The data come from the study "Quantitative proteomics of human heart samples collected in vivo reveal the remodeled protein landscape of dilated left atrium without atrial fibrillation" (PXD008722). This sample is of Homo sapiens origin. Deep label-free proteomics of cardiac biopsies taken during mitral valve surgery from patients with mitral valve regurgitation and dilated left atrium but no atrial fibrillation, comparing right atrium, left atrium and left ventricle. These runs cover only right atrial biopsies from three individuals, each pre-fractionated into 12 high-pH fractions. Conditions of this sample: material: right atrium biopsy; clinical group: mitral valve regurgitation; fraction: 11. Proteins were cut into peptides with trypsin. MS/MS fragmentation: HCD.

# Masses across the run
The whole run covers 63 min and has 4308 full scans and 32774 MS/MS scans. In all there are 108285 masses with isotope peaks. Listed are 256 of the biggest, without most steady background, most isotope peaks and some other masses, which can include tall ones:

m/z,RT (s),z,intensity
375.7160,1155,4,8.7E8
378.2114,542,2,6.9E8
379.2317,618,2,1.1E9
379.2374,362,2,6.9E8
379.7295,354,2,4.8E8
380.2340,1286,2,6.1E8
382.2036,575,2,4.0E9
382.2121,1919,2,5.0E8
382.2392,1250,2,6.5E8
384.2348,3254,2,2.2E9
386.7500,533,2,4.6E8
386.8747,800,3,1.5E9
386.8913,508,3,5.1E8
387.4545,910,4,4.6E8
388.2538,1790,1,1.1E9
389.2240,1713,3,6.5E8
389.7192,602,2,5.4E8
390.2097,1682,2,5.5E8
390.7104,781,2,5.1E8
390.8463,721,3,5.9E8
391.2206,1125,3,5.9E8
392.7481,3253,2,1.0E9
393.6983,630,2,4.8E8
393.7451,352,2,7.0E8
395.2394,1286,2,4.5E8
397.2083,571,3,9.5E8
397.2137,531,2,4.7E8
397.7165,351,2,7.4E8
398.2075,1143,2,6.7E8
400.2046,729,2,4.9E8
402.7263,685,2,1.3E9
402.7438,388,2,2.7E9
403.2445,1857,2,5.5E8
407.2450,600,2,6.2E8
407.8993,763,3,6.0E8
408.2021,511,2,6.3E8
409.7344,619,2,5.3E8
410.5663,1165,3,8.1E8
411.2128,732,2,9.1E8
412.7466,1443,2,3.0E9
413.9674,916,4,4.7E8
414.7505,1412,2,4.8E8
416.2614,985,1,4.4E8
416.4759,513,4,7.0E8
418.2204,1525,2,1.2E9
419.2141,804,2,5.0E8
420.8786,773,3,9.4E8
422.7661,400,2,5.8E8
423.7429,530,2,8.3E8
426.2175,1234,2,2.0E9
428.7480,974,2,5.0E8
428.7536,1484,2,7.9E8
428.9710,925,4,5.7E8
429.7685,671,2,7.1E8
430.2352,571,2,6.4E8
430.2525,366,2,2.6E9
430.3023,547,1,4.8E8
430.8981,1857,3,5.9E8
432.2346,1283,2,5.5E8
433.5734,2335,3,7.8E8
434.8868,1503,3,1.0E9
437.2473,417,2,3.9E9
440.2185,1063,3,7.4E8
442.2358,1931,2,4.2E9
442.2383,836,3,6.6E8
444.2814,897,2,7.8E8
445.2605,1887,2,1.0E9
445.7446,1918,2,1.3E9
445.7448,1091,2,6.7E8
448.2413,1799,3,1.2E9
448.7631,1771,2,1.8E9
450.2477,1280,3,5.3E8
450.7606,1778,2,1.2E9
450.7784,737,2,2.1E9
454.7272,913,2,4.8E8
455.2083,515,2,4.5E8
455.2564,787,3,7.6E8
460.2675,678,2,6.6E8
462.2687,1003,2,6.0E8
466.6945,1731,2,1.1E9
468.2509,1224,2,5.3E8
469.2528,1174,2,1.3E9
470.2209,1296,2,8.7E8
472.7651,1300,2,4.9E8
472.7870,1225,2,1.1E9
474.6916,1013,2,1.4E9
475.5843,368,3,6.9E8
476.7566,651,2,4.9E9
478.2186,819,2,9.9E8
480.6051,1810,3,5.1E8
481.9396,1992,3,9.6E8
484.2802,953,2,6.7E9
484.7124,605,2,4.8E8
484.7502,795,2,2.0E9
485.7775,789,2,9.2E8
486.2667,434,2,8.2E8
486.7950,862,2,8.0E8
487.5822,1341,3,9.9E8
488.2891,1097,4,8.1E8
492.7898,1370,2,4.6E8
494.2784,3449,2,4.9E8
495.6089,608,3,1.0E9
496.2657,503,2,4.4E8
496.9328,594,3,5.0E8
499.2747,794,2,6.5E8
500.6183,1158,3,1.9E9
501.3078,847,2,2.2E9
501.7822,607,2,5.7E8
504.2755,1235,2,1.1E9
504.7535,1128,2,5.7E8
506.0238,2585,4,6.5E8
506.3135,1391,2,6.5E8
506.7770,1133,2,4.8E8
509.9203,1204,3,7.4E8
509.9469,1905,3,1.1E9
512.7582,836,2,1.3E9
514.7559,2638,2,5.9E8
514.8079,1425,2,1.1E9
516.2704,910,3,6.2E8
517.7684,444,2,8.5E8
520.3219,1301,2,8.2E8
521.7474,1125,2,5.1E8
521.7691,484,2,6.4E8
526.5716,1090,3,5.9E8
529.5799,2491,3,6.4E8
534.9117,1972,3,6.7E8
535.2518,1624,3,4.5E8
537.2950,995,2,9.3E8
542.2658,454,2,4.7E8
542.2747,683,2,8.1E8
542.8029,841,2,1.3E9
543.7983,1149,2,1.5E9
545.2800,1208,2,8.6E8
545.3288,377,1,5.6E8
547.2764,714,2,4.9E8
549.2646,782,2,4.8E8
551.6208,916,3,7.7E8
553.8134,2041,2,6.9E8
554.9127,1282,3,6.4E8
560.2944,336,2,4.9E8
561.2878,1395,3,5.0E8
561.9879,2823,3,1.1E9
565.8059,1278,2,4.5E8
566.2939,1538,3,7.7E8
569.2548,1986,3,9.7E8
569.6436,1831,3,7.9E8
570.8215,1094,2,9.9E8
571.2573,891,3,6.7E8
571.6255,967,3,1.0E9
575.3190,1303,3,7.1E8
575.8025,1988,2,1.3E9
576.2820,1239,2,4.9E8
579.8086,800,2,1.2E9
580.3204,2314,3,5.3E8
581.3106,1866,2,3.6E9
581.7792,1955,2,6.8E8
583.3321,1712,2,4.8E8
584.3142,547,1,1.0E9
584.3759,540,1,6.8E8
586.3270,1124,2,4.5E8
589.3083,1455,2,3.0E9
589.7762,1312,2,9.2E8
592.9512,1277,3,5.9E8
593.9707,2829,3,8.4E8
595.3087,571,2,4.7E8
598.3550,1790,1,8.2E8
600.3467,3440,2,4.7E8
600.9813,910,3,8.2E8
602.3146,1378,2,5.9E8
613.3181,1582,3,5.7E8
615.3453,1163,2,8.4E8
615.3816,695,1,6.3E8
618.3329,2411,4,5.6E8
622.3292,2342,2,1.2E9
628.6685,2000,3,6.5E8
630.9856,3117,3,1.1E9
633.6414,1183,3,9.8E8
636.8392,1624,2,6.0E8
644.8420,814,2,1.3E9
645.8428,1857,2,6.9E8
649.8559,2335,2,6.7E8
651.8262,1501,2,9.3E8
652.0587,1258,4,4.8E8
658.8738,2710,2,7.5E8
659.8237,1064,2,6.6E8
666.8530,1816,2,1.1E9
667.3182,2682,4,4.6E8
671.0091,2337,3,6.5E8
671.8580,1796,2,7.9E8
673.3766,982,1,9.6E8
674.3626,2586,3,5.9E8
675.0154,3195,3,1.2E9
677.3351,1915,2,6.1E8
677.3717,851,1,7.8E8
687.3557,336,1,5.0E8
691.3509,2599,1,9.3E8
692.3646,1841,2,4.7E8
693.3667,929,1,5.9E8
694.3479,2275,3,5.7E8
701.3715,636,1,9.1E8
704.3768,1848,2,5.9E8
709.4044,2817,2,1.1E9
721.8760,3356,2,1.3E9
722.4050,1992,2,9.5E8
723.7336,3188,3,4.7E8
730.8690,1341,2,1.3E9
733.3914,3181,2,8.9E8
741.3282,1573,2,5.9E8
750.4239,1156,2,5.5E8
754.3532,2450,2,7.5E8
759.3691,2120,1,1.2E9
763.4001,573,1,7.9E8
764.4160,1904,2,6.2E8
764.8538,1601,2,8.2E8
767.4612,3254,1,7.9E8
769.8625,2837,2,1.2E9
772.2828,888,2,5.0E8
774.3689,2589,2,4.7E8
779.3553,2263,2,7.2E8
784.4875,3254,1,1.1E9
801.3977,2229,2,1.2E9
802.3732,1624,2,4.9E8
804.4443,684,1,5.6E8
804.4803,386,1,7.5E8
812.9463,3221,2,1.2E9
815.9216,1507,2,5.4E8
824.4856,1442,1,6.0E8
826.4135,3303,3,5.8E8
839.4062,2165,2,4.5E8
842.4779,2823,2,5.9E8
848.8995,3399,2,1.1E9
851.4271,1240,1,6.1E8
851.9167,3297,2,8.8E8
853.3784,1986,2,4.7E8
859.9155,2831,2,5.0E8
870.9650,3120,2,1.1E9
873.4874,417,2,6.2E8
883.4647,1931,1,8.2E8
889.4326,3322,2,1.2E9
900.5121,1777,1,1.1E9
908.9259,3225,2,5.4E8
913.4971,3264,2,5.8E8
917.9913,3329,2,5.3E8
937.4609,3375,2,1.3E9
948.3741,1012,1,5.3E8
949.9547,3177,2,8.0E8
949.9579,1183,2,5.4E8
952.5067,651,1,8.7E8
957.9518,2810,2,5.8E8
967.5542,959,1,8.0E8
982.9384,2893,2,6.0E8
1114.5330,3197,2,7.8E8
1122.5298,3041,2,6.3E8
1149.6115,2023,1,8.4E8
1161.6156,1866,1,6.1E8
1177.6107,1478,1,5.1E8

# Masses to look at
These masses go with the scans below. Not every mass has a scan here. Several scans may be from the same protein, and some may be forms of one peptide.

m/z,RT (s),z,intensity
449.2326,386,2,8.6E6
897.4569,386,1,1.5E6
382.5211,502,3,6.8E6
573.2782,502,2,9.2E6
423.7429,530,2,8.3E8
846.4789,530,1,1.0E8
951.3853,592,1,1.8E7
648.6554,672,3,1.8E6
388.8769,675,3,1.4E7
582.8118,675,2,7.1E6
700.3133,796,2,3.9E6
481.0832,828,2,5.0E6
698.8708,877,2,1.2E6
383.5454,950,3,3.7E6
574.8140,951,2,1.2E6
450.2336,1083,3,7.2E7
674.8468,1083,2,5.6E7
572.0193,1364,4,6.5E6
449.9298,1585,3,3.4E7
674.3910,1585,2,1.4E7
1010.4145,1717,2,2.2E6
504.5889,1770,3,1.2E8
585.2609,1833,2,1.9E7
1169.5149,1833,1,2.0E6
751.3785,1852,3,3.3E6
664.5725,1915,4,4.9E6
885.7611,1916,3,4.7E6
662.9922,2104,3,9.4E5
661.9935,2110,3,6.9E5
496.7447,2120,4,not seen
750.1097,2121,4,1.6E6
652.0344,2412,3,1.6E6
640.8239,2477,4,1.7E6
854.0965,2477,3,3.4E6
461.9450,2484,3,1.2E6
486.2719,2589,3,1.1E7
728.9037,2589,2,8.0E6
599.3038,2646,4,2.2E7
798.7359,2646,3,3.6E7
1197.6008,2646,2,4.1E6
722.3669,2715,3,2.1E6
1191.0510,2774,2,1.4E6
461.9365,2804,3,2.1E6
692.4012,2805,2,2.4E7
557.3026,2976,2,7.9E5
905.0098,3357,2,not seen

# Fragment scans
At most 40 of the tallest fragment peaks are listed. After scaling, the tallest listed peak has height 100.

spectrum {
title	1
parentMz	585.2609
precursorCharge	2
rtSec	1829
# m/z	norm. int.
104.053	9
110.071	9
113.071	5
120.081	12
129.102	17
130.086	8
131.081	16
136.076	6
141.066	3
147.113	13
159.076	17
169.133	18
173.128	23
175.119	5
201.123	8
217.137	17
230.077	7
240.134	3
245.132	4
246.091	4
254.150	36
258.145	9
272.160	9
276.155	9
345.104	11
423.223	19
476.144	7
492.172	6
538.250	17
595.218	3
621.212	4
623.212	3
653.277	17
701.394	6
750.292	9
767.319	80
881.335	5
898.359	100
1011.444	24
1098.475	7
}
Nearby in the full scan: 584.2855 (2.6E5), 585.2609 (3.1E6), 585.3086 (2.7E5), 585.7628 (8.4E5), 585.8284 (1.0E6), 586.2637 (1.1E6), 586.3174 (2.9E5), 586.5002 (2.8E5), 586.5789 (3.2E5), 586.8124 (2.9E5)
Likeliest peptide: ASLMNDDFEK [0.99]
Peak labels:
mz,ion
147.113,y1
276.155,y2
423.223,y3
538.250,y4
653.277,y5
767.319,y6
898.359,y7
1011.444,y8
1098.475,y9
159.076,b2
272.160,b3
129.102,y1-H2O
130.086,y1-NH3
258.145,y2-H2O
750.292,y6-NH3
881.335,y7-NH3
141.066,b2-H2O
254.150,b3-H2O
131.081,a2
173.128,internal-SL-CO
201.123,internal-SL
217.137,internal-LM-CO
230.077,internal-ND
245.132,internal-LM
246.091,internal-MN
345.104,internal-NDD
476.144,internal-MNDD
492.172,internal-NDDF
104.053,imm M
120.081,imm F

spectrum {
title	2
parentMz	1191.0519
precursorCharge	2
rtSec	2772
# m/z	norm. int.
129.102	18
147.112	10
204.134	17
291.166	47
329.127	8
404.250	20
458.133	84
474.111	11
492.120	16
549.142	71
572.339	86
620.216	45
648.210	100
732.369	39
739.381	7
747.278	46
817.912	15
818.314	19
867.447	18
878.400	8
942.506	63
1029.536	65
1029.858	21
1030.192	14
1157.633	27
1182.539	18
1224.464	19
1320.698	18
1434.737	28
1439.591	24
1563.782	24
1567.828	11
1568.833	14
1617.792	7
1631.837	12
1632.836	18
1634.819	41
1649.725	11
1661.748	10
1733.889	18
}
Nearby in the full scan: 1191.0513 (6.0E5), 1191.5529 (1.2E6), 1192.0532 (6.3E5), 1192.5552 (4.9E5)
Likeliest peptide: C(pyrocam)TSC(cam)GVVAENYKSPIC(cam)PALSGK [0.70] / other [0.30]
Peak labels:
mz,ion
147.112,y1
204.134,y2
291.166,y3
404.250,y4
572.339,y6
732.369,y7
942.506,y9
1029.536,y10
1157.633,y11
1320.698,y12
1434.737,y13
1563.782,y14
1634.819,y15
817.912,y15^2+
1733.889,y16
867.447,y16^2+
492.120,b4
549.142,b5
648.210,b6
747.278,b7
818.314,b8
1224.464,b11
1439.591,b13
1649.725,b15
129.102,y1-H2O
1617.792,y15-NH3
474.111,b4-H2O
620.216,a6
1182.539,p-NH3^2+
329.127,internal-C(cam)PA

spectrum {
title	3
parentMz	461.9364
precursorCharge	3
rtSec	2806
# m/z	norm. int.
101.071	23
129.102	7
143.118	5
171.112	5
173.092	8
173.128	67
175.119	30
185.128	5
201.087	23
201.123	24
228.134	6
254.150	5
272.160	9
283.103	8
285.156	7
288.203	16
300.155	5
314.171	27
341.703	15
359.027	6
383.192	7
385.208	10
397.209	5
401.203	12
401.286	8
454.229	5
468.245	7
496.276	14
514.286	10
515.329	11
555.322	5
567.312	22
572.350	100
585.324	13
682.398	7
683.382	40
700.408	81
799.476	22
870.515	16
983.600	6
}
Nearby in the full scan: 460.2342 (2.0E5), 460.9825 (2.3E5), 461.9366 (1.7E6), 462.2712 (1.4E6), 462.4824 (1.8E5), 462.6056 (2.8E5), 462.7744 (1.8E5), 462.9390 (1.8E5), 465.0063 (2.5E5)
Likeliest peptide: TVAELAVQGNLLR [0.99]
Peak labels:
mz,ion
175.119,y1
288.203,y2
401.286,y3
515.329,y4
572.350,y5
700.408,y6
799.476,y7
870.515,y8
983.600,y9
201.123,b2
272.160,b3
401.203,b4
514.286,b5
585.324,b6
555.322,y5-NH3
683.382,y6-NH3
254.150,b3-H2O
383.192,b4-H2O
496.276,b5-H2O
567.312,b6-H2O
173.128,a2
143.118,internal-VA-CO
171.112,internal-VA
173.092,internal-AE-CO
185.128,internal-LA
201.087,internal-AE
228.134,internal-VQ
285.156,internal-VQG
300.155,internal-VAE
314.171,internal-AEL
385.208,internal-AELA
101.071,imm Q

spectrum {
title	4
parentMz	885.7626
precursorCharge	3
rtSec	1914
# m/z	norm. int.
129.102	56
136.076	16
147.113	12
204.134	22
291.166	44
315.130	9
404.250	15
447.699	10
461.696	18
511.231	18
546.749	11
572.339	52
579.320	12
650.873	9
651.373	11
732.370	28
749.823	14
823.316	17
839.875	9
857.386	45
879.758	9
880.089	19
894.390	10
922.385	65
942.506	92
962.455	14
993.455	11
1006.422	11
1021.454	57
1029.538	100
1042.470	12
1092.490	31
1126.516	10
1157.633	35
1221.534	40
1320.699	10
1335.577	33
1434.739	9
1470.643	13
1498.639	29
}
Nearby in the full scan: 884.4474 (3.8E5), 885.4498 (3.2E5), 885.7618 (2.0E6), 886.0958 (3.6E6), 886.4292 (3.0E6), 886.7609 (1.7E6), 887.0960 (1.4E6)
Likeliest peptide: TRC(cam)TSC(cam)GVVAENYKSPIC(cam)PALSGK [0.99]
Peak labels:
mz,ion
147.113,y1
204.134,y2
291.166,y3
404.250,y4
572.339,y6
732.370,y7
942.506,y9
1029.538,y10
1157.633,y11
579.320,y11^2+
1320.699,y12
1434.739,y13
823.316,b7
922.385,b8
461.696,b8^2+
1021.454,b9
511.231,b9^2+
1092.490,b10
546.749,b10^2+
1221.534,b11
1335.577,b12
1498.639,b13
749.823,b13^2+
857.386,b15^2+
962.455,b17^2+
1042.470,b18^2+
1126.516,b20^2+
129.102,y1-H2O
894.390,a8
993.455,a9
1470.643,a13
879.758,p-H2O^3+
880.089,p-NH3^3+
315.130,internal-AEN
136.076,imm Y

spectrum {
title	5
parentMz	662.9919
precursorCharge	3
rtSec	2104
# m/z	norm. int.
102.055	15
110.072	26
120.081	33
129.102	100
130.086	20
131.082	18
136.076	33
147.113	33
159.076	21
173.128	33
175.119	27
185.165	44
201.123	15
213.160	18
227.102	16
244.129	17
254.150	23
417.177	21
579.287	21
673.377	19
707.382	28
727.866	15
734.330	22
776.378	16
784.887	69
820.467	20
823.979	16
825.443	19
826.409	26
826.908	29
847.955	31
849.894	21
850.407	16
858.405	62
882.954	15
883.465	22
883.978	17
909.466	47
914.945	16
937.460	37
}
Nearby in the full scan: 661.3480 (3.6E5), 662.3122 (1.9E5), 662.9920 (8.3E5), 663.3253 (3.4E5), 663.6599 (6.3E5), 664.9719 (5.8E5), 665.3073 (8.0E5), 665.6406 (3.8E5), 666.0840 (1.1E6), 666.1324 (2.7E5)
Likeliest peptide: ASLM(ox)NDDFEKIKNW(kyn)QK [0.85] / other [0.15]
Peak labels:
mz,ion
147.113,y1
579.287,y4
707.382,y5
820.467,y6
727.866,y11^2+
784.887,y12^2+
858.405,y13^2+
914.945,y14^2+
159.076,b2
129.102,y1-H2O
130.086,y1-NH3
776.378,y12-NH3^2+
826.409,y13-CH4SO^2+
849.894,y13-NH3^2+
882.954,y14-CH4SO^2+
254.150,b3-H2O
131.082,a2
102.055,imm E
120.081,imm F
826.908,y13-CH4SO^2+ iso1

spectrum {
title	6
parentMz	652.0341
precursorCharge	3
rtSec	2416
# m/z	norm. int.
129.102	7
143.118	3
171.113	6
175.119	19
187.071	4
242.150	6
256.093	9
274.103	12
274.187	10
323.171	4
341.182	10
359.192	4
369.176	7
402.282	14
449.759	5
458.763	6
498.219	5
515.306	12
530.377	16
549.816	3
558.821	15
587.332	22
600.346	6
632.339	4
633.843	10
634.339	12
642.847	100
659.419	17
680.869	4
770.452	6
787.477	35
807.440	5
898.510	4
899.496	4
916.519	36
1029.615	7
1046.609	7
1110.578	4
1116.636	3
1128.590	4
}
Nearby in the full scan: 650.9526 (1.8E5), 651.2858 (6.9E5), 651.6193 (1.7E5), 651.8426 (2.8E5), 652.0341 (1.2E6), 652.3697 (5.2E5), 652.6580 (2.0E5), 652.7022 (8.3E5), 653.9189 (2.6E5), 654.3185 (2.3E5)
Likeliest peptide: VAAVGPVGAGEPVHLPQTVR [0.90]
Peak labels:
mz,ion
175.119,y1
274.187,y2
600.346,y5
1046.609,y9
680.869,y13^2+
807.440,y16^2+
171.113,b2
242.150,b3
143.118,a2

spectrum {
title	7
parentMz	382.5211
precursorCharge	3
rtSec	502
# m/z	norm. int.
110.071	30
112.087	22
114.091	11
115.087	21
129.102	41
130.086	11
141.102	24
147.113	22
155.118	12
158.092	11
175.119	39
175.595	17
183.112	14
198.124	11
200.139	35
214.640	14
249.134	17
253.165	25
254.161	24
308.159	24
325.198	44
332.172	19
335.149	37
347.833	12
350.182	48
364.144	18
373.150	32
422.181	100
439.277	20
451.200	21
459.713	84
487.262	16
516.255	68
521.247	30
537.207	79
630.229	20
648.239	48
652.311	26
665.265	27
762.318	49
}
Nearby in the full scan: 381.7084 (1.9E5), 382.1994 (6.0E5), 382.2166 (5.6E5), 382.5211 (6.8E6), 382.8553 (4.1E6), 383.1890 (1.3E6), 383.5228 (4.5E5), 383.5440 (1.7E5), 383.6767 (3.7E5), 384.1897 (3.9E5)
Likeliest peptide: NLRPQDSC(cam)R [0.99]
Peak labels:
mz,ion
175.119,y1
335.149,y2
422.181,y3
537.207,y4
665.265,y5
762.318,y6
459.713,y7^2+
516.255,y8^2+
158.092,y1-NH3
648.239,y5-NH3
373.150,y6-NH3^2+
451.200,y7-NH3^2+
200.139,a2
254.161,internal-RP
112.087,imm R-NH3

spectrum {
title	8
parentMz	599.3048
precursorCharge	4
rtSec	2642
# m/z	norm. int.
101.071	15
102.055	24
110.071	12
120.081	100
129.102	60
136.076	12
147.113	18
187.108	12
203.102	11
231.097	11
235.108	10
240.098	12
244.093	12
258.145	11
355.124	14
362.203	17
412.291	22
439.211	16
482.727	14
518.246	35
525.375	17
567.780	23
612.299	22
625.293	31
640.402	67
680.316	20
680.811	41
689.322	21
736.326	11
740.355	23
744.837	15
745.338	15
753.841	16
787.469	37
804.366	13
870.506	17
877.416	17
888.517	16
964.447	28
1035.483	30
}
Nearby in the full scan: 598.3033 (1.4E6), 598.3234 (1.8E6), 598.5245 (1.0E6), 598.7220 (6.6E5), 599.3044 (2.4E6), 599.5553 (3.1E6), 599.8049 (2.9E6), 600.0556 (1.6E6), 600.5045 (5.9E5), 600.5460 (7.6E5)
Likeliest peptide: KLGILDFTEQDVASHQSYSQK [0.99]
Peak labels:
mz,ion
147.113,y1
362.203,y3
612.299,y5
740.355,y6
877.416,y7
439.211,y7^2+
964.447,y8
482.727,y8^2+
1035.483,y9
518.246,y9^2+
567.780,y10^2+
625.293,y11^2+
689.322,y12^2+
753.841,y13^2+
804.366,y14^2+
412.291,b4
525.375,b5
640.402,b6
787.469,b7
888.517,b8
129.102,y1-H2O
258.145,y2-NH3
680.316,y12-H2O^2+
680.811,y12-NH3^2+
744.837,y13-H2O^2+
870.506,b8-H2O
203.102,internal-TE-CO
231.097,internal-TE
244.093,internal-QD
101.071,imm Q
102.055,imm E
110.071,imm H
120.081,imm F
136.076,imm Y
745.338,y13-H2O^2+ iso1

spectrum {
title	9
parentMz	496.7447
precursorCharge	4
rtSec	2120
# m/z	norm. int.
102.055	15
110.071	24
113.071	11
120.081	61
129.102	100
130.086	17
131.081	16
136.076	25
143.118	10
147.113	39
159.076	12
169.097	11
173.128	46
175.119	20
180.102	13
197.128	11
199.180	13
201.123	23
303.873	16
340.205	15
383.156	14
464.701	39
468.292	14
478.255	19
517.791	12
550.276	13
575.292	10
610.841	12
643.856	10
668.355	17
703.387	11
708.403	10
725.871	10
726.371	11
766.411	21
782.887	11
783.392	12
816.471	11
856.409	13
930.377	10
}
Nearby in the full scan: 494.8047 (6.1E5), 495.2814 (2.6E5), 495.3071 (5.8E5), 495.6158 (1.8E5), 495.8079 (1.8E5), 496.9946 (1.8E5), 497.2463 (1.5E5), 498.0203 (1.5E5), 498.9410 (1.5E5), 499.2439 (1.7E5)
Likeliest peptide: ASLM(ox)NDDFEKIKNWQK isolated at M+1 [0.80] / ASLM(ox)N(deam)DDFEKIKNWQK [0.05]
Peak labels, taking the likeliest candidate:
mz,ion
147.113,y1
575.292,y4
703.387,y5
816.471,y6
610.841,y9^2+
668.355,y10^2+
725.871,y11^2+
782.887,y12^2+
856.409,y13^2+
159.076,b2
129.102,y1-H2O
130.086,y1-NH3
131.081,a2
102.055,imm E
120.081,imm F
726.371,y11^2+ iso1
783.392,y12^2+ iso1

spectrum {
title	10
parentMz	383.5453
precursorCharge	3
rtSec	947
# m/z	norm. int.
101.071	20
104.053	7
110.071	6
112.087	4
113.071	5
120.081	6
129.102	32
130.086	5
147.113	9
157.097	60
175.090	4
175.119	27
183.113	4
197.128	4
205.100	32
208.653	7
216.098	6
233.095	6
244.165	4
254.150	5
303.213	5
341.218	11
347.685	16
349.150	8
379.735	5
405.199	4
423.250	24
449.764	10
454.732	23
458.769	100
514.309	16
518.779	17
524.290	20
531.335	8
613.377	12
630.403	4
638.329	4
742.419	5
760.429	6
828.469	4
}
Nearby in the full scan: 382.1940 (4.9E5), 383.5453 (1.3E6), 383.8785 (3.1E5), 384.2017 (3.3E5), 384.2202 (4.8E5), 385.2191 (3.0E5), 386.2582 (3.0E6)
Likeliest peptide: TMASQVSIRR [0.99]
Peak labels:
mz,ion
175.119,y1
531.335,y4
630.403,y5
379.735,y6^2+
423.250,y7^2+
458.769,y8^2+
524.290,y9^2+
233.095,b2
514.309,y4-NH3
613.377,y5-NH3
828.469,y7-NH3
449.764,y8-H2O^2+
205.100,a2
216.098,internal-SQ
101.071,imm Q
104.053,imm M
112.087,imm R-NH3

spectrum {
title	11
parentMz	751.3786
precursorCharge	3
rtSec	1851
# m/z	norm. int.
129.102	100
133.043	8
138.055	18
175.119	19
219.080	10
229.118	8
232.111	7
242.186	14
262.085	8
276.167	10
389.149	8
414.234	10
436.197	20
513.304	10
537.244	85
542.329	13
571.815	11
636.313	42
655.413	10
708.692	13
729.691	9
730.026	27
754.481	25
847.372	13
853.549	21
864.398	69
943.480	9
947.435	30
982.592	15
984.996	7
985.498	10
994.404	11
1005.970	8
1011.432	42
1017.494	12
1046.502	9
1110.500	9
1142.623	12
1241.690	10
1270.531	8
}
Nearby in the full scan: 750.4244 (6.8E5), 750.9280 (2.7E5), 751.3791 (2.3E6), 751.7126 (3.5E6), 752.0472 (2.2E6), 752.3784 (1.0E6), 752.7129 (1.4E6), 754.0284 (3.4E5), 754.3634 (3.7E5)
Likeliest peptide: LKDGKLVVEC(cam)VM(ox)NNVTC(cam)TR [0.99]
Peak labels:
mz,ion
175.119,y1
276.167,y2
436.197,y3
537.244,y4
636.313,y5
864.398,y7
1011.432,y8
1110.500,y9
1270.531,y10
1005.970,y17^2+
242.186,b2
414.234,b4
542.329,b5
655.413,b6
754.481,b7
853.549,b8
982.592,b9
1142.623,b10
571.815,b10^2+
1241.690,b11
847.372,y7-NH3
947.435,y8-CH4SO
994.404,y8-NH3
1046.502,y9-CH4SO
229.118,internal-VE
262.085,internal-M(ox)N
389.149,internal-VEC(cam)
133.043,imm C(cam)

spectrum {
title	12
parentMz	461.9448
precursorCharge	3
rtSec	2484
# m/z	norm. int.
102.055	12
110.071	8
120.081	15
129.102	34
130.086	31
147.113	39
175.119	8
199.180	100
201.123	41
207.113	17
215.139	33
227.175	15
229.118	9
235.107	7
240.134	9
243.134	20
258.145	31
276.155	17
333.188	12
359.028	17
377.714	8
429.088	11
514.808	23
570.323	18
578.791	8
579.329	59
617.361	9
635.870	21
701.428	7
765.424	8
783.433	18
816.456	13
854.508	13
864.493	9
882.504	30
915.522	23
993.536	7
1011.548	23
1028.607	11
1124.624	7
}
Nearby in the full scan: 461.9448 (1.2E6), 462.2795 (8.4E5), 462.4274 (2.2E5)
Likeliest peptide: LIELVDRGLVEK [0.99]
Peak labels:
mz,ion
147.113,y1
276.155,y2
701.428,y6
816.456,y7
915.522,y8
1028.607,y9
514.808,y9^2+
579.329,y10^2+
635.870,y11^2+
227.175,b2
129.102,y1-H2O
130.086,y1-NH3
258.145,y2-H2O
570.323,y10-H2O^2+
199.180,a2
201.123,internal-VE-CO
215.139,internal-IE-CO
229.118,internal-VE
243.134,internal-IE
102.055,imm E

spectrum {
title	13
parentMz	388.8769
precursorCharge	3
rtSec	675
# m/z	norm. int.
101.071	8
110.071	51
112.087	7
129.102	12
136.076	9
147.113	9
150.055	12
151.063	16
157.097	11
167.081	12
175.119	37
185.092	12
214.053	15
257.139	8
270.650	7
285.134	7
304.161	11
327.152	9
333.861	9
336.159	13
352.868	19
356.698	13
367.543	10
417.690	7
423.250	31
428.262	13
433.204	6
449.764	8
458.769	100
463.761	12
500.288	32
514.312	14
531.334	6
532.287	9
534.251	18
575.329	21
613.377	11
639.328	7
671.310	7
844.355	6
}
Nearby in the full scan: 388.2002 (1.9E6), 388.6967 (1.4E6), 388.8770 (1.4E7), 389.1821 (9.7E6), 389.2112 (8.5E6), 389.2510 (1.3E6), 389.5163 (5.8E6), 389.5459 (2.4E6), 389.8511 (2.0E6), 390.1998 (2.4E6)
Against scan 10, this peptide measures about 15.99 Da heavier. Shared peaks include scan 10's y1, y4, y7^2+ and y8^2+. Moved by the same mass, divided by the ion's charge: scan 10's y9^2+ to 532.287.
Likeliest peptide: TM(ox)ASQVSIRR [0.99]
Peak labels:
mz,ion
175.119,y1
531.334,y4
423.250,y7^2+
458.769,y8^2+
532.287,y9^2+
514.312,y4-NH3
613.377,y5-NH3
449.764,y8-H2O^2+
500.288,y9-CH4SO^2+
185.092,b2-CH4SO
367.543,p-CH4SO^3+
101.071,imm Q
112.087,imm R-NH3

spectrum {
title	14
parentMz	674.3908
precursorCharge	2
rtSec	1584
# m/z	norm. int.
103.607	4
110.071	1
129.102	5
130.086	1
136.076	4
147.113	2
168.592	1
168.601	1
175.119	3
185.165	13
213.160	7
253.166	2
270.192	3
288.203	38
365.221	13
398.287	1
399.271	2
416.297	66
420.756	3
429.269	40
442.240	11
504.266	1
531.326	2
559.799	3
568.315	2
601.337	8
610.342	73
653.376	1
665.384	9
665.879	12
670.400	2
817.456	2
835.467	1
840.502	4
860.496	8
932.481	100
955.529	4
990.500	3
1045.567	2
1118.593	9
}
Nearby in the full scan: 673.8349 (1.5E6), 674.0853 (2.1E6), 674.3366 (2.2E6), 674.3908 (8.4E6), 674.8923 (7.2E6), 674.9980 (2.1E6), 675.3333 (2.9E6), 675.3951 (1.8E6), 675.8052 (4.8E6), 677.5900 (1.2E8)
Likeliest peptide: LVYDGIRDIRK [0.99]
Peak labels:
mz,ion
147.113,y1
416.297,y3
531.326,y4
429.269,y7^2+
568.315,y9^2+
213.160,b2
817.456,b7
932.481,b8
1045.567,b9
601.337,b10^2+
129.102,y1-H2O
130.086,y1-NH3
398.287,y3-H2O
399.271,y3-NH3
670.400,y5-NH3
840.502,y7-NH3
420.756,y7-NH3^2+
955.529,y8-NH3
1118.593,y9-NH3
559.799,y9-NH3^2+
185.165,a2
665.384,p-H2O^2+
665.879,p-NH3^2+
270.192,internal-IR
442.240,internal-DGIR
136.076,imm Y

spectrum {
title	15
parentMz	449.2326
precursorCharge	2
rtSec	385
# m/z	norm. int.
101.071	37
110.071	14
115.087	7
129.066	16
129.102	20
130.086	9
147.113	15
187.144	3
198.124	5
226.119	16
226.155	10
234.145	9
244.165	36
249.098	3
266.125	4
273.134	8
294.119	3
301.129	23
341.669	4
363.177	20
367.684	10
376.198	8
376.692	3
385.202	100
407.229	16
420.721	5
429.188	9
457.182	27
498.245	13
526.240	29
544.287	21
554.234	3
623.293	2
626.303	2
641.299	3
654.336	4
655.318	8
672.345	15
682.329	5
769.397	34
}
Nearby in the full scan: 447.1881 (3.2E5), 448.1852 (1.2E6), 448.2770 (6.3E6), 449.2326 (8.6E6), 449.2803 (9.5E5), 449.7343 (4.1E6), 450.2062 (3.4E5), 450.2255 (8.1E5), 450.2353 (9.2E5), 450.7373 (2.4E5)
Likeliest peptide: GAPQHYPK [0.99]
Peak labels:
mz,ion
147.113,y1
244.165,y2
407.229,y3
544.287,y4
672.345,y5
769.397,y6
385.202,y6^2+
420.721,y7^2+
129.066,b2
226.119,b3
129.102,y1-H2O
130.086,y1-NH3
226.155,y2-H2O
655.318,y5-NH3
376.692,y6-NH3^2+
101.071,a2
198.124,a3
266.125,internal-QH
273.134,internal-HY-CO
301.129,internal-HY
363.177,internal-PQH
429.188,internal-QHY
526.240,internal-PQHY
623.293,internal-PQHYP
110.071,imm H

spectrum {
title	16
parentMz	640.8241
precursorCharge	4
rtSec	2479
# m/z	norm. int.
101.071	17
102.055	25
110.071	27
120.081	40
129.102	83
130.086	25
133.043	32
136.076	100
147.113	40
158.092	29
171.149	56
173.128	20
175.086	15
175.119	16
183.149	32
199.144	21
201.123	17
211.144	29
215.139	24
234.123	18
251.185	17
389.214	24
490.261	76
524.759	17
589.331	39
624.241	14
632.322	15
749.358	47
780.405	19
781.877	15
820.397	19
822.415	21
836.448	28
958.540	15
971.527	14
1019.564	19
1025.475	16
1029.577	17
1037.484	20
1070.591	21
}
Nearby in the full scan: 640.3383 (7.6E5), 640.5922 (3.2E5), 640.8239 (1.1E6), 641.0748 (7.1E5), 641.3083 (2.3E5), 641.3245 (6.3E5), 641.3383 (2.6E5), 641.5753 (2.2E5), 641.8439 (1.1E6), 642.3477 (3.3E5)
Likeliest peptide: ELLIHQLEAKDTGEYAC(cam)VTGGQK [0.90]
Peak labels:
mz,ion
147.113,y1
389.214,y4
490.261,y5
589.331,y6
749.358,y7
820.397,y8
129.102,y1-H2O
130.086,y1-NH3
1037.484,y19-H2O^2+
958.540,b8-H2O
1029.577,b9-H2O
780.405,b14-H2O^2+
102.055,a1
215.139,a2
173.128,internal-VT-CO
201.123,internal-VT
101.071,imm Q
110.071,imm H
133.043,imm C(cam)
136.076,imm Y

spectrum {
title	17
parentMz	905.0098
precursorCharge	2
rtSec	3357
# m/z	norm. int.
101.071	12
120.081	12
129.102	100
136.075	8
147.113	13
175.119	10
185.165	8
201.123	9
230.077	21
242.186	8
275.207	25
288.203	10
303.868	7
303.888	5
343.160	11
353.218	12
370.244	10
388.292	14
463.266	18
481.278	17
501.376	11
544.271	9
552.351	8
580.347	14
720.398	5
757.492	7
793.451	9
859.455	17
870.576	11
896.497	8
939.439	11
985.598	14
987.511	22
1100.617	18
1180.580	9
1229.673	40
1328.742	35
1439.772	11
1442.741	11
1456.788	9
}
Likeliest peptide: (pyro)-QIKQVEDDIQQLLKK [0.99]
Peak labels:
mz,ion
147.113,y1
275.207,y2
388.292,y3
501.376,y4
757.492,y6
870.576,y7
985.598,y8
1229.673,y10
1328.742,y11
1456.788,y12
353.218,b3
481.278,b4
580.347,b5
939.439,b8
1180.580,b10
129.102,y1-H2O
1439.772,y12-NH3
463.266,b4-H2O
552.351,a5
896.497,p-NH3^2+
242.186,internal-IK
370.244,internal-IKQ
101.071,imm Q

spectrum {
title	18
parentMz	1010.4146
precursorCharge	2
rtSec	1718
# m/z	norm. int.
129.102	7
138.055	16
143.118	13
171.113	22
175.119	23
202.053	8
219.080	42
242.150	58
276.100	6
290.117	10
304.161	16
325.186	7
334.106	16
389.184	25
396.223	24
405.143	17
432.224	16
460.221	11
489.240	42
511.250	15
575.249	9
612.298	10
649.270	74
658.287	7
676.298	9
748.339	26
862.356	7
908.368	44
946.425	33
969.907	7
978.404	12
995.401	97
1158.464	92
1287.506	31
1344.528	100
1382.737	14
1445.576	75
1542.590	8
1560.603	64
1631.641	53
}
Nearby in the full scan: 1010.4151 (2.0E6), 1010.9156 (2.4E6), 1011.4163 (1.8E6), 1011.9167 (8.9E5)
Likeliest peptide: GLAM(ox)ADTGEYSC(cam)VC(cam)GQER [0.99]
Peak labels:
mz,ion
175.119,y1
304.161,y2
432.224,y3
489.240,y4
649.270,y5
748.339,y6
908.368,y7
995.401,y8
1158.464,y9
1287.506,y10
1344.528,y11
1445.576,y12
1560.603,y13
1631.641,y14
171.113,b2
242.150,b3
389.184,b4
460.221,b5
575.249,b6
676.298,b7
862.356,b9
1542.590,y13-H2O
325.186,b4-CH4SO
396.223,b5-CH4SO
511.250,b6-CH4SO
612.298,b7-CH4SO
658.287,b7-H2O
143.118,a2
219.080,internal-AM(ox)
290.117,internal-AM(ox)A
334.106,internal-M(ox)AD
405.143,internal-AM(ox)AD

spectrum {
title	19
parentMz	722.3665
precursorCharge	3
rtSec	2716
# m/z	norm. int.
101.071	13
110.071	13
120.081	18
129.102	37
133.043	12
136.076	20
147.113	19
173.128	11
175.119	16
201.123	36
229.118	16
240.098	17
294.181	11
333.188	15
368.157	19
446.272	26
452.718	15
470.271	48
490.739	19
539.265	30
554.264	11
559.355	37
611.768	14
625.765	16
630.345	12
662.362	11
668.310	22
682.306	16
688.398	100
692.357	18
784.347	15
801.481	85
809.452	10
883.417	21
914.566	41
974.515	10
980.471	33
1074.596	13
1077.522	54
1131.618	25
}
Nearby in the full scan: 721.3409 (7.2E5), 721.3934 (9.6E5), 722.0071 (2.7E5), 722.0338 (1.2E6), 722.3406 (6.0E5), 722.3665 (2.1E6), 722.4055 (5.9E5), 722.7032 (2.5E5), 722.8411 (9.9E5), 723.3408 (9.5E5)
Likeliest peptide: RAM(ox)KGAGTDEGC(cam)LIEILASR isolated at M+1 [0.99]
Peak labels:
mz,ion
175.119,y1
333.188,y3
446.272,y4
559.355,y5
688.398,y6
801.481,y7
914.566,y8
1074.596,y9
1131.618,y10
452.718,b9^2+
625.765,b12^2+
682.306,b13^2+
133.043,imm C(cam)

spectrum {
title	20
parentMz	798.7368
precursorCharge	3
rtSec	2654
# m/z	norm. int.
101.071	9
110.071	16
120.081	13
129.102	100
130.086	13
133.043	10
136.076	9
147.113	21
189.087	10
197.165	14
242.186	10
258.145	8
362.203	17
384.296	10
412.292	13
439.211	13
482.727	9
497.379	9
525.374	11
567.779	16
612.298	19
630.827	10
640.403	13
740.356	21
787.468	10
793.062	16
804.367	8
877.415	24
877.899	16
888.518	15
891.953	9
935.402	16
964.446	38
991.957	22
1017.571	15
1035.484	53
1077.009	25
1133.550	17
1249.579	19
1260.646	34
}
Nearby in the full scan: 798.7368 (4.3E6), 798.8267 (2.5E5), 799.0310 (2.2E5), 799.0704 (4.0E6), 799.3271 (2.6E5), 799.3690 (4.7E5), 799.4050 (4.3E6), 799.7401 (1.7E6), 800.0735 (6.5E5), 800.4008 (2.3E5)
Same neutral mass as scan 8, in a different charge state and at about the same time. The peaks in common include scan 8's y6, y7, y7^2+, y8, y8^2+, y9, y10^2+ and y14^2+.
Likeliest peptide: KLGILDFTEQDVASHQSYSQK [0.99]
Peak labels:
mz,ion
147.113,y1
362.203,y3
612.298,y5
740.356,y6
877.415,y7
439.211,y7^2+
964.446,y8
482.727,y8^2+
1035.484,y9
567.779,y10^2+
1249.579,y11
804.367,y14^2+
877.899,y15^2+
991.957,y17^2+
1077.009,y19^2+
1133.550,y20^2+
242.186,b2
412.292,b4
525.374,b5
640.403,b6
787.468,b7
888.518,b8
1260.646,b11
630.827,b11^2+
891.953,b16^2+
129.102,y1-H2O
130.086,y1-NH3
258.145,y2-NH3
384.296,a4
497.379,a5
793.062,p-NH3^3+
101.071,imm Q
110.071,imm H
120.081,imm F
136.076,imm Y

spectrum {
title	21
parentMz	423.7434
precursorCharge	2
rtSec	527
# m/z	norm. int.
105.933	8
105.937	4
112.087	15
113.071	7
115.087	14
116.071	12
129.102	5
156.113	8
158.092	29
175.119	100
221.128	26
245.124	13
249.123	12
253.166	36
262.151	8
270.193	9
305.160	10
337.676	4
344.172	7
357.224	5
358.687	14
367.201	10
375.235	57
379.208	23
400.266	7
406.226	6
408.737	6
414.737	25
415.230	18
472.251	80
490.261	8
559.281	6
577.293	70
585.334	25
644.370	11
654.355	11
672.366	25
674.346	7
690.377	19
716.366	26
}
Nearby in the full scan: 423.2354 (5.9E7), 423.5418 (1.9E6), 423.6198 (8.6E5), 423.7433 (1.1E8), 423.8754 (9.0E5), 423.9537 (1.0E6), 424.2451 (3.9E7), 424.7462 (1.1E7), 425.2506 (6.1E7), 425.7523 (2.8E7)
Likeliest peptide: LRSDLSR [0.90]
Peak labels:
mz,ion
175.119,y1
262.151,y2
375.235,y3
490.261,y4
577.293,y5
367.201,y6^2+
270.193,b2
357.224,b3
472.251,b4
585.334,b5
672.366,b6
158.092,y1-NH3
245.124,y2-NH3
559.281,y5-H2O
716.366,y6-NH3
358.687,y6-NH3^2+
253.166,b2-NH3
654.355,b6-H2O
644.370,a6
414.737,p-H2O^2+
415.230,p-NH3^2+
112.087,imm R-NH3

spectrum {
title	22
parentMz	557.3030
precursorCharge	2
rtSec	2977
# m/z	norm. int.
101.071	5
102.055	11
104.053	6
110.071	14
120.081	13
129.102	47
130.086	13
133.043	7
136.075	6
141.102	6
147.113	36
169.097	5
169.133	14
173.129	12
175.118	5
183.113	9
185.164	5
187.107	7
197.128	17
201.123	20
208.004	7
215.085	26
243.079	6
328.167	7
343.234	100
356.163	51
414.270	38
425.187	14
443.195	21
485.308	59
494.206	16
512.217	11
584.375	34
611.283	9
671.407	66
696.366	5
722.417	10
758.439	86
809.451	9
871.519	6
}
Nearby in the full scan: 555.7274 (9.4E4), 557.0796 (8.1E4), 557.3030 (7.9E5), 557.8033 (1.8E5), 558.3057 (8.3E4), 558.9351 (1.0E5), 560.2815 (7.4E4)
Likeliest peptide: C(pyrocam)VLSSVAAPVK [0.75] / other [0.25]
Peak labels:
mz,ion
147.113,y1
343.234,y3
414.270,y4
485.308,y5
584.375,y6
671.407,y7
758.439,y8
871.519,y9
243.079,b2
356.163,b3
443.195,b4
129.102,y1-H2O
130.086,y1-NH3
425.187,b4-H2O
512.217,b5-H2O
611.283,b6-H2O
215.085,a2
328.167,a3
141.102,internal-AP-CO
169.097,internal-AP
169.133,internal-PV-CO
173.129,internal-LS-CO
183.113,internal-LS-H2O
187.107,internal-SV
197.128,internal-PV
201.123,internal-LS

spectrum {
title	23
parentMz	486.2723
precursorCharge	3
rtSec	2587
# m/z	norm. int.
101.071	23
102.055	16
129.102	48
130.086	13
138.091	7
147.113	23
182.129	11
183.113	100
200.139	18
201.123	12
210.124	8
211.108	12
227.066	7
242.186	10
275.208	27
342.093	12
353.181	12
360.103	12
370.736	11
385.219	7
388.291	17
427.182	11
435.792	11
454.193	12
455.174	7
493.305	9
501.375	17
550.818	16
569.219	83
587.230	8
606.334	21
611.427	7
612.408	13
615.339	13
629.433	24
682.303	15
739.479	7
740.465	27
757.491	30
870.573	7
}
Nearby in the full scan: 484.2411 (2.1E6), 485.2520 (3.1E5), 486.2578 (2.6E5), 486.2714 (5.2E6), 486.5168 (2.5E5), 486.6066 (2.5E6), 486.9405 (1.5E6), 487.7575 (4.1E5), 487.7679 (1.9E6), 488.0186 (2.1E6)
Relative to scan 17, this peptide measures about 352.21 Da lighter. The peaks in common include scan 17's y1, y2, y3, y4, y6 and y7. Moved by the same mass: that scan's b8 to 587.230 (b5 here).
Likeliest peptide: QVEDDIQQLLKK [0.99]
Peak labels:
mz,ion
147.113,y1
275.208,y2
388.291,y3
501.375,y4
629.433,y5
757.491,y6
870.573,y7
435.792,y7^2+
493.305,y8^2+
550.818,y9^2+
615.339,y10^2+
587.230,b5
129.102,y1-H2O
130.086,y1-NH3
612.408,y5-NH3
740.465,y6-NH3
370.736,y6-NH3^2+
606.334,y10-H2O^2+
210.124,b2-H2O
211.108,b2-NH3
454.193,b4-H2O
455.174,b4-NH3
569.219,b5-H2O
682.303,b6-H2O
101.071,a1
200.139,a2
242.186,internal-LK
342.093,internal-EDD-H2O
360.103,internal-EDD
102.055,imm E

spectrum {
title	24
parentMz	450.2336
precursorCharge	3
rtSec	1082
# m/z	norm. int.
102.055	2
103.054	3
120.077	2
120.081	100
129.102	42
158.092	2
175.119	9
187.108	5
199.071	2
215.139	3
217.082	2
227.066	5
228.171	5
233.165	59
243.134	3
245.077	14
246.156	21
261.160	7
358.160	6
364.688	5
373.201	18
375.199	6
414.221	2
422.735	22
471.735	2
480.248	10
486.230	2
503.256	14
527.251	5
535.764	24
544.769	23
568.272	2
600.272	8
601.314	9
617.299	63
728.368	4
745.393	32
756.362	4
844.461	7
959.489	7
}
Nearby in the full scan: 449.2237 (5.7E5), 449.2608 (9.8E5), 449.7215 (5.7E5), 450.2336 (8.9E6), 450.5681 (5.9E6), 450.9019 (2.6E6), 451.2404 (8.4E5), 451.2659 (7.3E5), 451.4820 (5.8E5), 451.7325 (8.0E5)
Likeliest peptide: FIEDVKNQEAR [0.99]
Peak labels:
mz,ion
175.119,y1
246.156,y2
375.199,y3
503.256,y4
617.299,y5
745.393,y6
373.201,y6^2+
844.461,y7
422.735,y7^2+
959.489,y8
480.248,y8^2+
544.769,y9^2+
601.314,y10^2+
261.160,b2
158.092,y1-NH3
486.230,y4-NH3
600.272,y5-NH3
728.368,y6-NH3
364.688,y6-NH3^2+
414.221,y7-NH3^2+
471.735,y8-NH3^2+
535.764,y9-H2O^2+
233.165,a2
215.139,internal-IE-CO
217.082,internal-ED-CO
227.066,internal-ED-H2O
228.171,internal-VK
243.134,internal-IE
245.077,internal-ED
358.160,internal-IED
102.055,imm E
120.081,imm F

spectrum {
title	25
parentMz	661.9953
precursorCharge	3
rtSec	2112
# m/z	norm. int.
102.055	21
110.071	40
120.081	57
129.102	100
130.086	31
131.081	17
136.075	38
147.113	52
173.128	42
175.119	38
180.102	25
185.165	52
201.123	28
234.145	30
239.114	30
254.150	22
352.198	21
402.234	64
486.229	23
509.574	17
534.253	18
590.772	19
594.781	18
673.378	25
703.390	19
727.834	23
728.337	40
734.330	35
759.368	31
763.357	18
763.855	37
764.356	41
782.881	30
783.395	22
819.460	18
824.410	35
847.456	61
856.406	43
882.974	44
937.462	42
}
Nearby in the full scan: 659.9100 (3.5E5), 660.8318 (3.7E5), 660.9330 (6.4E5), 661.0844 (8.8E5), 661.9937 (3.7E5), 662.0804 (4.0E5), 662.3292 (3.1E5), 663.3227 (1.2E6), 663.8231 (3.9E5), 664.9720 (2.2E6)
Likeliest peptide: ASLM(ox)NDDFEKIKNWQK isolated at M+1 [0.80] / other [0.20]
Peak labels:
mz,ion
147.113,y1
703.390,y5
352.198,y5^2+
782.881,y12^2+
856.406,y13^2+
129.102,y1-H2O
130.086,y1-NH3
824.410,y13-CH4SO^2+
254.150,b3-H2O
131.081,a2
102.055,imm E
120.081,imm F

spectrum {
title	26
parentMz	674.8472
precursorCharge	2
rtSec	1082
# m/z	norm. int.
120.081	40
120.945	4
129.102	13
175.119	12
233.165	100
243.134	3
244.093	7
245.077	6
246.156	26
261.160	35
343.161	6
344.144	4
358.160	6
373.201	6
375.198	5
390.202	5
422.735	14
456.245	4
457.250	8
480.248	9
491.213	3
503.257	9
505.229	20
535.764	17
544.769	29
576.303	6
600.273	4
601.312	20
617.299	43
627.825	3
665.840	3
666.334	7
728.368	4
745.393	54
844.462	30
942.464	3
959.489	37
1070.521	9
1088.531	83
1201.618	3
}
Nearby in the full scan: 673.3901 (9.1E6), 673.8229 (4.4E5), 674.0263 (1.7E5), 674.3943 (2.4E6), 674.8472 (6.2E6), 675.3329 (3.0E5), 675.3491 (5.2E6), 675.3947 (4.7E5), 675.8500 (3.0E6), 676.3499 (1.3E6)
Same neutral mass as scan 24, at another charge and at about the same time. The peaks in common include scan 24's y6, y6^2+, y7, y7^2+, y8, y8^2+, y9^2+ and y10^2+.
Likeliest peptide: FIEDVKNQEAR [0.99]
Peak labels:
mz,ion
175.119,y1
246.156,y2
375.198,y3
503.257,y4
617.299,y5
745.393,y6
373.201,y6^2+
844.462,y7
422.735,y7^2+
959.489,y8
480.248,y8^2+
1088.531,y9
544.769,y9^2+
1201.618,y10
601.312,y10^2+
261.160,b2
390.202,b3
505.229,b4
600.273,y5-NH3
728.368,y6-NH3
942.464,y8-NH3
1070.521,y9-H2O
535.764,y9-H2O^2+
233.165,a2
665.840,p-H2O^2+
666.334,p-NH3^2+
243.134,internal-IE
245.077,internal-ED
344.144,internal-EDV
358.160,internal-IED
120.081,imm F

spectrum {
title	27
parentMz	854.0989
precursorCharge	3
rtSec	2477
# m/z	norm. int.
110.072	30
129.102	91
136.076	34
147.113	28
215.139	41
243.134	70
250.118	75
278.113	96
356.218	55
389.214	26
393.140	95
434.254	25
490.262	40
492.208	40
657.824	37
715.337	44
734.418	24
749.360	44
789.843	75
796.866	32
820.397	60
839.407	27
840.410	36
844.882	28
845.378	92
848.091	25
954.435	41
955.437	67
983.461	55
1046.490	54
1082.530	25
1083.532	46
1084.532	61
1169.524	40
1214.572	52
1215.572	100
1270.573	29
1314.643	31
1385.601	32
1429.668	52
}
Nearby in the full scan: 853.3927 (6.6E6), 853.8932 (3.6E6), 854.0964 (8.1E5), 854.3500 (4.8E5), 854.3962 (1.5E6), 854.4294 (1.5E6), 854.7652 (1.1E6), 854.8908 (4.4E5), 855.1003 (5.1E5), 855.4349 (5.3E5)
Same neutral mass as scan 16, at another charge and at about the same time. Shared peaks include that scan's y1, y4, y5, y7 and y8.
Likeliest peptide: ELLIHQLEAKDTGEYAC(cam)VTGGQK [0.99]
Peak labels:
mz,ion
147.113,y1
389.214,y4
490.262,y5
749.360,y7
820.397,y8
983.461,y9
1169.524,y11
1270.573,y12
1385.601,y13
1046.490,y19^2+
243.134,b2
356.218,b3
734.418,b6
129.102,y1-H2O
215.139,a2
848.091,p-H2O^3+
110.072,imm H
136.076,imm Y

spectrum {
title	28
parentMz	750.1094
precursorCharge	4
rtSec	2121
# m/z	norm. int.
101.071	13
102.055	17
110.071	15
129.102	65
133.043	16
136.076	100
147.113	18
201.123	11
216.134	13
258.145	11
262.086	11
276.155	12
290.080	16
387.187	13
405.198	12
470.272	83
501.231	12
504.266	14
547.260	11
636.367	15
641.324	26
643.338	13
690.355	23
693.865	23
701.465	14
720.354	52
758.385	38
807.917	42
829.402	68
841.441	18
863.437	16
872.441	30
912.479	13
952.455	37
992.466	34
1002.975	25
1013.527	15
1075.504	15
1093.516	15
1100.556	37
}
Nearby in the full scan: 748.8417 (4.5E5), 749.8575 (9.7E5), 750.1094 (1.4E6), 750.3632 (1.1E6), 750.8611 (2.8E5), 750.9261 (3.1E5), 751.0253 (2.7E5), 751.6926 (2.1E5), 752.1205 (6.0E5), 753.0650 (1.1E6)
Likeliest peptide: GASLKDAGEYTC(cam)EVEASKSTASLHVEEK isolated at M+1 [0.99]
Peak labels:
mz,ion
147.113,y1
276.155,y2
405.198,y3
504.266,y4
641.324,y5
841.441,y7
912.479,y8
1013.527,y9
1100.556,y10
693.865,y13^2+
758.385,y14^2+
807.917,y15^2+
872.441,y16^2+
952.455,y17^2+
1002.975,y18^2+
643.338,b7
829.402,b9
992.466,b10
1093.516,b11
547.260,b11^2+
129.102,y1-H2O
258.145,y2-H2O
387.187,y3-H2O
863.437,y16-H2O^2+
1075.504,b11-H2O
101.071,a2
201.123,internal-SL
216.134,internal-SK
262.086,internal-TC(cam)
290.080,internal-C(cam)E
102.055,imm E
110.071,imm H
133.043,imm C(cam)
136.076,imm Y

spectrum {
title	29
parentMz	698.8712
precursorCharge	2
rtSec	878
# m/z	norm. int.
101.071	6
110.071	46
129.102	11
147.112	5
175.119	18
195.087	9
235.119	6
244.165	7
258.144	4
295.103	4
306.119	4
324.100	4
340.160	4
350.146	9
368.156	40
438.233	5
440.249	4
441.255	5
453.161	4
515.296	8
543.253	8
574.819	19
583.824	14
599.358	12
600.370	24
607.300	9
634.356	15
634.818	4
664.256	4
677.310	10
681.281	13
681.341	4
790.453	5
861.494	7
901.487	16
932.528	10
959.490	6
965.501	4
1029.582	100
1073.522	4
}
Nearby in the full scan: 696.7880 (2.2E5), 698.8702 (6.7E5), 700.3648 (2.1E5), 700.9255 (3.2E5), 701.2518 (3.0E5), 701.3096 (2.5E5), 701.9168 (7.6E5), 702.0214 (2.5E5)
Likeliest peptide: TEHPAATVTWRK [0.99]
Peak labels:
mz,ion
147.112,y1
790.453,y6
861.494,y7
932.528,y8
1029.582,y9
515.296,y9^2+
583.824,y10^2+
368.156,b3
129.102,y1-H2O
574.819,y10-H2O^2+
350.146,b3-H2O
340.160,a3
235.119,internal-HP
440.249,internal-PAATV
110.071,imm H

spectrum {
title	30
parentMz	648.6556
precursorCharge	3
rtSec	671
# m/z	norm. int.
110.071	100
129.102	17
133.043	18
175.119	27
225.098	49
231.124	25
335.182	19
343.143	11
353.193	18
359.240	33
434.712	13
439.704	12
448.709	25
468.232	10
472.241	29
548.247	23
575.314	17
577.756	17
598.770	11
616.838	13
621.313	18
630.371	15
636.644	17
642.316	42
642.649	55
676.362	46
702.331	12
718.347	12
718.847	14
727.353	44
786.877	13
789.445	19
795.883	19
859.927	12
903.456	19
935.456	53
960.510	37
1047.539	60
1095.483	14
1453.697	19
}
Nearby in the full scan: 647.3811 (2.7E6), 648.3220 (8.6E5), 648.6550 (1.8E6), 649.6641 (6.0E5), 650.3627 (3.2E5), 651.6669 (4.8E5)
Likeliest peptide: HSKHPDGHSGNLTTDALR isolated at M+1 [0.99]
Peak labels:
mz,ion
175.119,y1
359.240,y3
575.314,y5
676.362,y6
789.445,y7
960.510,y9
1047.539,y10
621.313,y12^2+
1453.697,y14
727.353,y14^2+
795.883,y15^2+
859.927,y16^2+
225.098,b2
353.193,b3
702.331,b6
448.709,b8^2+
577.756,b11^2+
718.347,y14-H2O^2+
718.847,y14-NH3^2+
786.877,y15-H2O^2+
335.182,b3-H2O
472.241,b4-H2O
439.704,b8-H2O^2+
642.316,p-H2O^3+
642.649,p-NH3^3+
110.071,imm H

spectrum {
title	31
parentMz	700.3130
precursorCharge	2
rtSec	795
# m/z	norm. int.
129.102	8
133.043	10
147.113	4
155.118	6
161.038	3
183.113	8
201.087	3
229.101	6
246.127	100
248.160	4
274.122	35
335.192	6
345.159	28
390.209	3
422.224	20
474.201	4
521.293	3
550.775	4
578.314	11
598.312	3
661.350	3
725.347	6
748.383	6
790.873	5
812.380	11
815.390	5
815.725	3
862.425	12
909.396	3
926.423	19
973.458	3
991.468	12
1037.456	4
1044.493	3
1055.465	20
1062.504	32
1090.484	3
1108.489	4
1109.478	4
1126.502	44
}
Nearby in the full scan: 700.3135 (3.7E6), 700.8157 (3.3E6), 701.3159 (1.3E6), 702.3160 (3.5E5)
Likeliest peptide: C(cam)LAENSM(ox)GVSSTK [0.99]
Peak labels:
mz,ion
147.113,y1
248.160,y2
335.192,y3
422.224,y4
521.293,y5
578.314,y6
725.347,y7
812.380,y8
926.423,y9
1055.465,y10
1126.502,y11
274.122,b2
345.159,b3
474.201,b4
129.102,y1-H2O
661.350,y7-CH4SO
748.383,y8-CH4SO
862.425,y9-CH4SO
909.396,y9-NH3
991.468,y10-CH4SO
1037.456,y10-H2O
1062.504,y11-CH4SO
1108.489,y11-H2O
1109.478,y11-NH3
133.043,a1
246.127,a2
201.087,internal-AE

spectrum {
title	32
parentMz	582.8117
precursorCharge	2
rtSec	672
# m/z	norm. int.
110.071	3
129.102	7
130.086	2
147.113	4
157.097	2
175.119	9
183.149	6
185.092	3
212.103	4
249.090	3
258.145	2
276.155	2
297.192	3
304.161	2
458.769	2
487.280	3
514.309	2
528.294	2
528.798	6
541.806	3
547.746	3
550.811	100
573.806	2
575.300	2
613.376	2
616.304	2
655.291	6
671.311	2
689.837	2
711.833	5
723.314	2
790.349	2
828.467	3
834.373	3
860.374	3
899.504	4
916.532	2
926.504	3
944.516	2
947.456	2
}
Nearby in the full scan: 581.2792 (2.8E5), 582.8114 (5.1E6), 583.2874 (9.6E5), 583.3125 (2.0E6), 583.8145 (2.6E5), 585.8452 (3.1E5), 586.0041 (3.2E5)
Relative to scan 10, this peptide measures about 15.99 Da heavier. Recurring here: that scan's y1 and y8^2+. Moved by the same mass: that scan's b2 to 249.090.
Likeliest peptide: TM(ox)ASQVSIRR [0.60] / other [0.40]
Peak labels:
mz,ion
175.119,y1
916.532,y8
458.769,y8^2+
249.090,b2
514.309,y4-NH3
613.376,y5-NH3
828.467,y7-NH3
899.504,y8-NH3
185.092,b2-CH4SO
926.504,b9-CH4SO
550.811,p-CH4SO^2+
573.806,p-H2O^2+

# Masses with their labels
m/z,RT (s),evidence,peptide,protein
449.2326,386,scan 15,GAPQHYPK,EIF4G2
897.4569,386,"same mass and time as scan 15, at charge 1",GAPQHYPK,EIF4G2
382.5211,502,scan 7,NLRPQDSC(cam)R,OBSCN
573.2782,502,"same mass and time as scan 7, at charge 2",NLRPQDSC(cam)R,OBSCN
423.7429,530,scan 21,LRSDLSR,-
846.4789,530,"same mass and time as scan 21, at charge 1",LRSDLSR,-
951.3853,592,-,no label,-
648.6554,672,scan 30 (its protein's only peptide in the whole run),HSKHPDGHSGNLTTDALR isolated at M+1,PRKG2 (rests on one peptide)
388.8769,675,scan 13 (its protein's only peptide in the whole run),TM(ox)ASQVSIRR,MRPL45 (rests on one peptide)
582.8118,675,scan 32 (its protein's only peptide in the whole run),TM(ox)ASQVSIRR (uncertain),"MRPL45, if the peptide is right (rests on one peptide)"
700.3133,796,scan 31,C(cam)LAENSM(ox)GVSSTK,OBSCN
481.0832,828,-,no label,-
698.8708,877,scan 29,TEHPAATVTWRK,OBSCN
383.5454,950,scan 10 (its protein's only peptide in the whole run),TMASQVSIRR,MRPL45 (rests on one peptide)
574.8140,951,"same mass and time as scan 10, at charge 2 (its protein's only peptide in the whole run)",TMASQVSIRR,MRPL45 (rests on one peptide)
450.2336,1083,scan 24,FIEDVKNQEAR,OBSCN
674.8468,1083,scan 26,FIEDVKNQEAR,OBSCN
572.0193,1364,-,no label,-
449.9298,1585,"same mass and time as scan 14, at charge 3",LVYDGIRDIRK,CTNNA1
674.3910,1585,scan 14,LVYDGIRDIRK,CTNNA1
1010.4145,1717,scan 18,GLAM(ox)ADTGEYSC(cam)VC(cam)GQER,OBSCN
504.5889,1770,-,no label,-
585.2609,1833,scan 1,ASLMNDDFEK,PACSIN2
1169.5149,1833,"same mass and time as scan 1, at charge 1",ASLMNDDFEK,PACSIN2
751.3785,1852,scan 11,LKDGKLVVEC(cam)VM(ox)NNVTC(cam)TR,FABP5
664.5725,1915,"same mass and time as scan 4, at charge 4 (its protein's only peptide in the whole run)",TRC(cam)TSC(cam)GVVAENYKSPIC(cam)PALSGK,SIRT5 (rests on one peptide)
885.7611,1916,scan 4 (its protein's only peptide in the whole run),TRC(cam)TSC(cam)GVVAENYKSPIC(cam)PALSGK,SIRT5 (rests on one peptide)
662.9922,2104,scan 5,ASLM(ox)NDDFEKIKNW(kyn)QK,PACSIN2
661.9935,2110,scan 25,ASLM(ox)NDDFEKIKNWQK isolated at M+1 (uncertain),"PACSIN2, if the peptide is right"
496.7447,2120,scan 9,ASLM(ox)NDDFEKIKNWQK isolated at M+1 (uncertain),PACSIN2
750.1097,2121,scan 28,GASLKDAGEYTC(cam)EVEASKSTASLHVEEK isolated at M+1,OBSCN
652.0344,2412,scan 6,VAAVGPVGAGEPVHLPQTVR,OBSCN
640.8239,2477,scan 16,ELLIHQLEAKDTGEYAC(cam)VTGGQK,OBSCN
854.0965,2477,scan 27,ELLIHQLEAKDTGEYAC(cam)VTGGQK,OBSCN
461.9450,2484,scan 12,LIELVDRGLVEK,MBLAC2
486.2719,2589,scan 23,QVEDDIQQLLKK,PSMC2
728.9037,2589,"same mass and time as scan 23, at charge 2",QVEDDIQQLLKK,PSMC2
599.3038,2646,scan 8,KLGILDFTEQDVASHQSYSQK,CD34
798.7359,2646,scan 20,KLGILDFTEQDVASHQSYSQK,CD34
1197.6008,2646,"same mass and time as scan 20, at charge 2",KLGILDFTEQDVASHQSYSQK,CD34
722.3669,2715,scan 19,RAM(ox)KGAGTDEGC(cam)LIEILASR isolated at M+1,ANXA4
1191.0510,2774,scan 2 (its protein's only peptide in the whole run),C(pyrocam)TSC(cam)GVVAENYKSPIC(cam)PALSGK (uncertain),"SIRT5, if the peptide is right (rests on one peptide)"
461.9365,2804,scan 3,TVAELAVQGNLLR,OBSCN
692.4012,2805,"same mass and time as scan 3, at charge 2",TVAELAVQGNLLR,OBSCN
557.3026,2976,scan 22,C(pyrocam)VLSSVAAPVK (uncertain),"OBSCN, if the peptide is right"
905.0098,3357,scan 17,(pyro)-QIKQVEDDIQQLLKK,PSMC2

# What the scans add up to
- Scans 1, 5 and 9: 2 peptides of Protein kinase C and casein kinase substrate in neurons protein 2 (PACSIN2, Q9UNF0). These scans cover residues 102-117 of its 486 residues. Scan 25 may belong here too.
- Scans 3, 6, 7, 16, 18, 24, 26, 27, 28, 29 and 31: 9 peptides of Obscurin (OBSCN, Q5VST9). These scans cover residues 412-424, 2887-2914, 2939-2950, 3540-3550, 3597-3614, 4125-4147, 4403-4411, 4596-4615 and 5199-5211 of its 7968 residues. Scan 22 may belong here too.
- Scans 17 and 23: 2 peptides of 26S proteasome regulatory subunit 7 (PSMC2, P35998). These scans cover residues 44-58 of its 433 residues.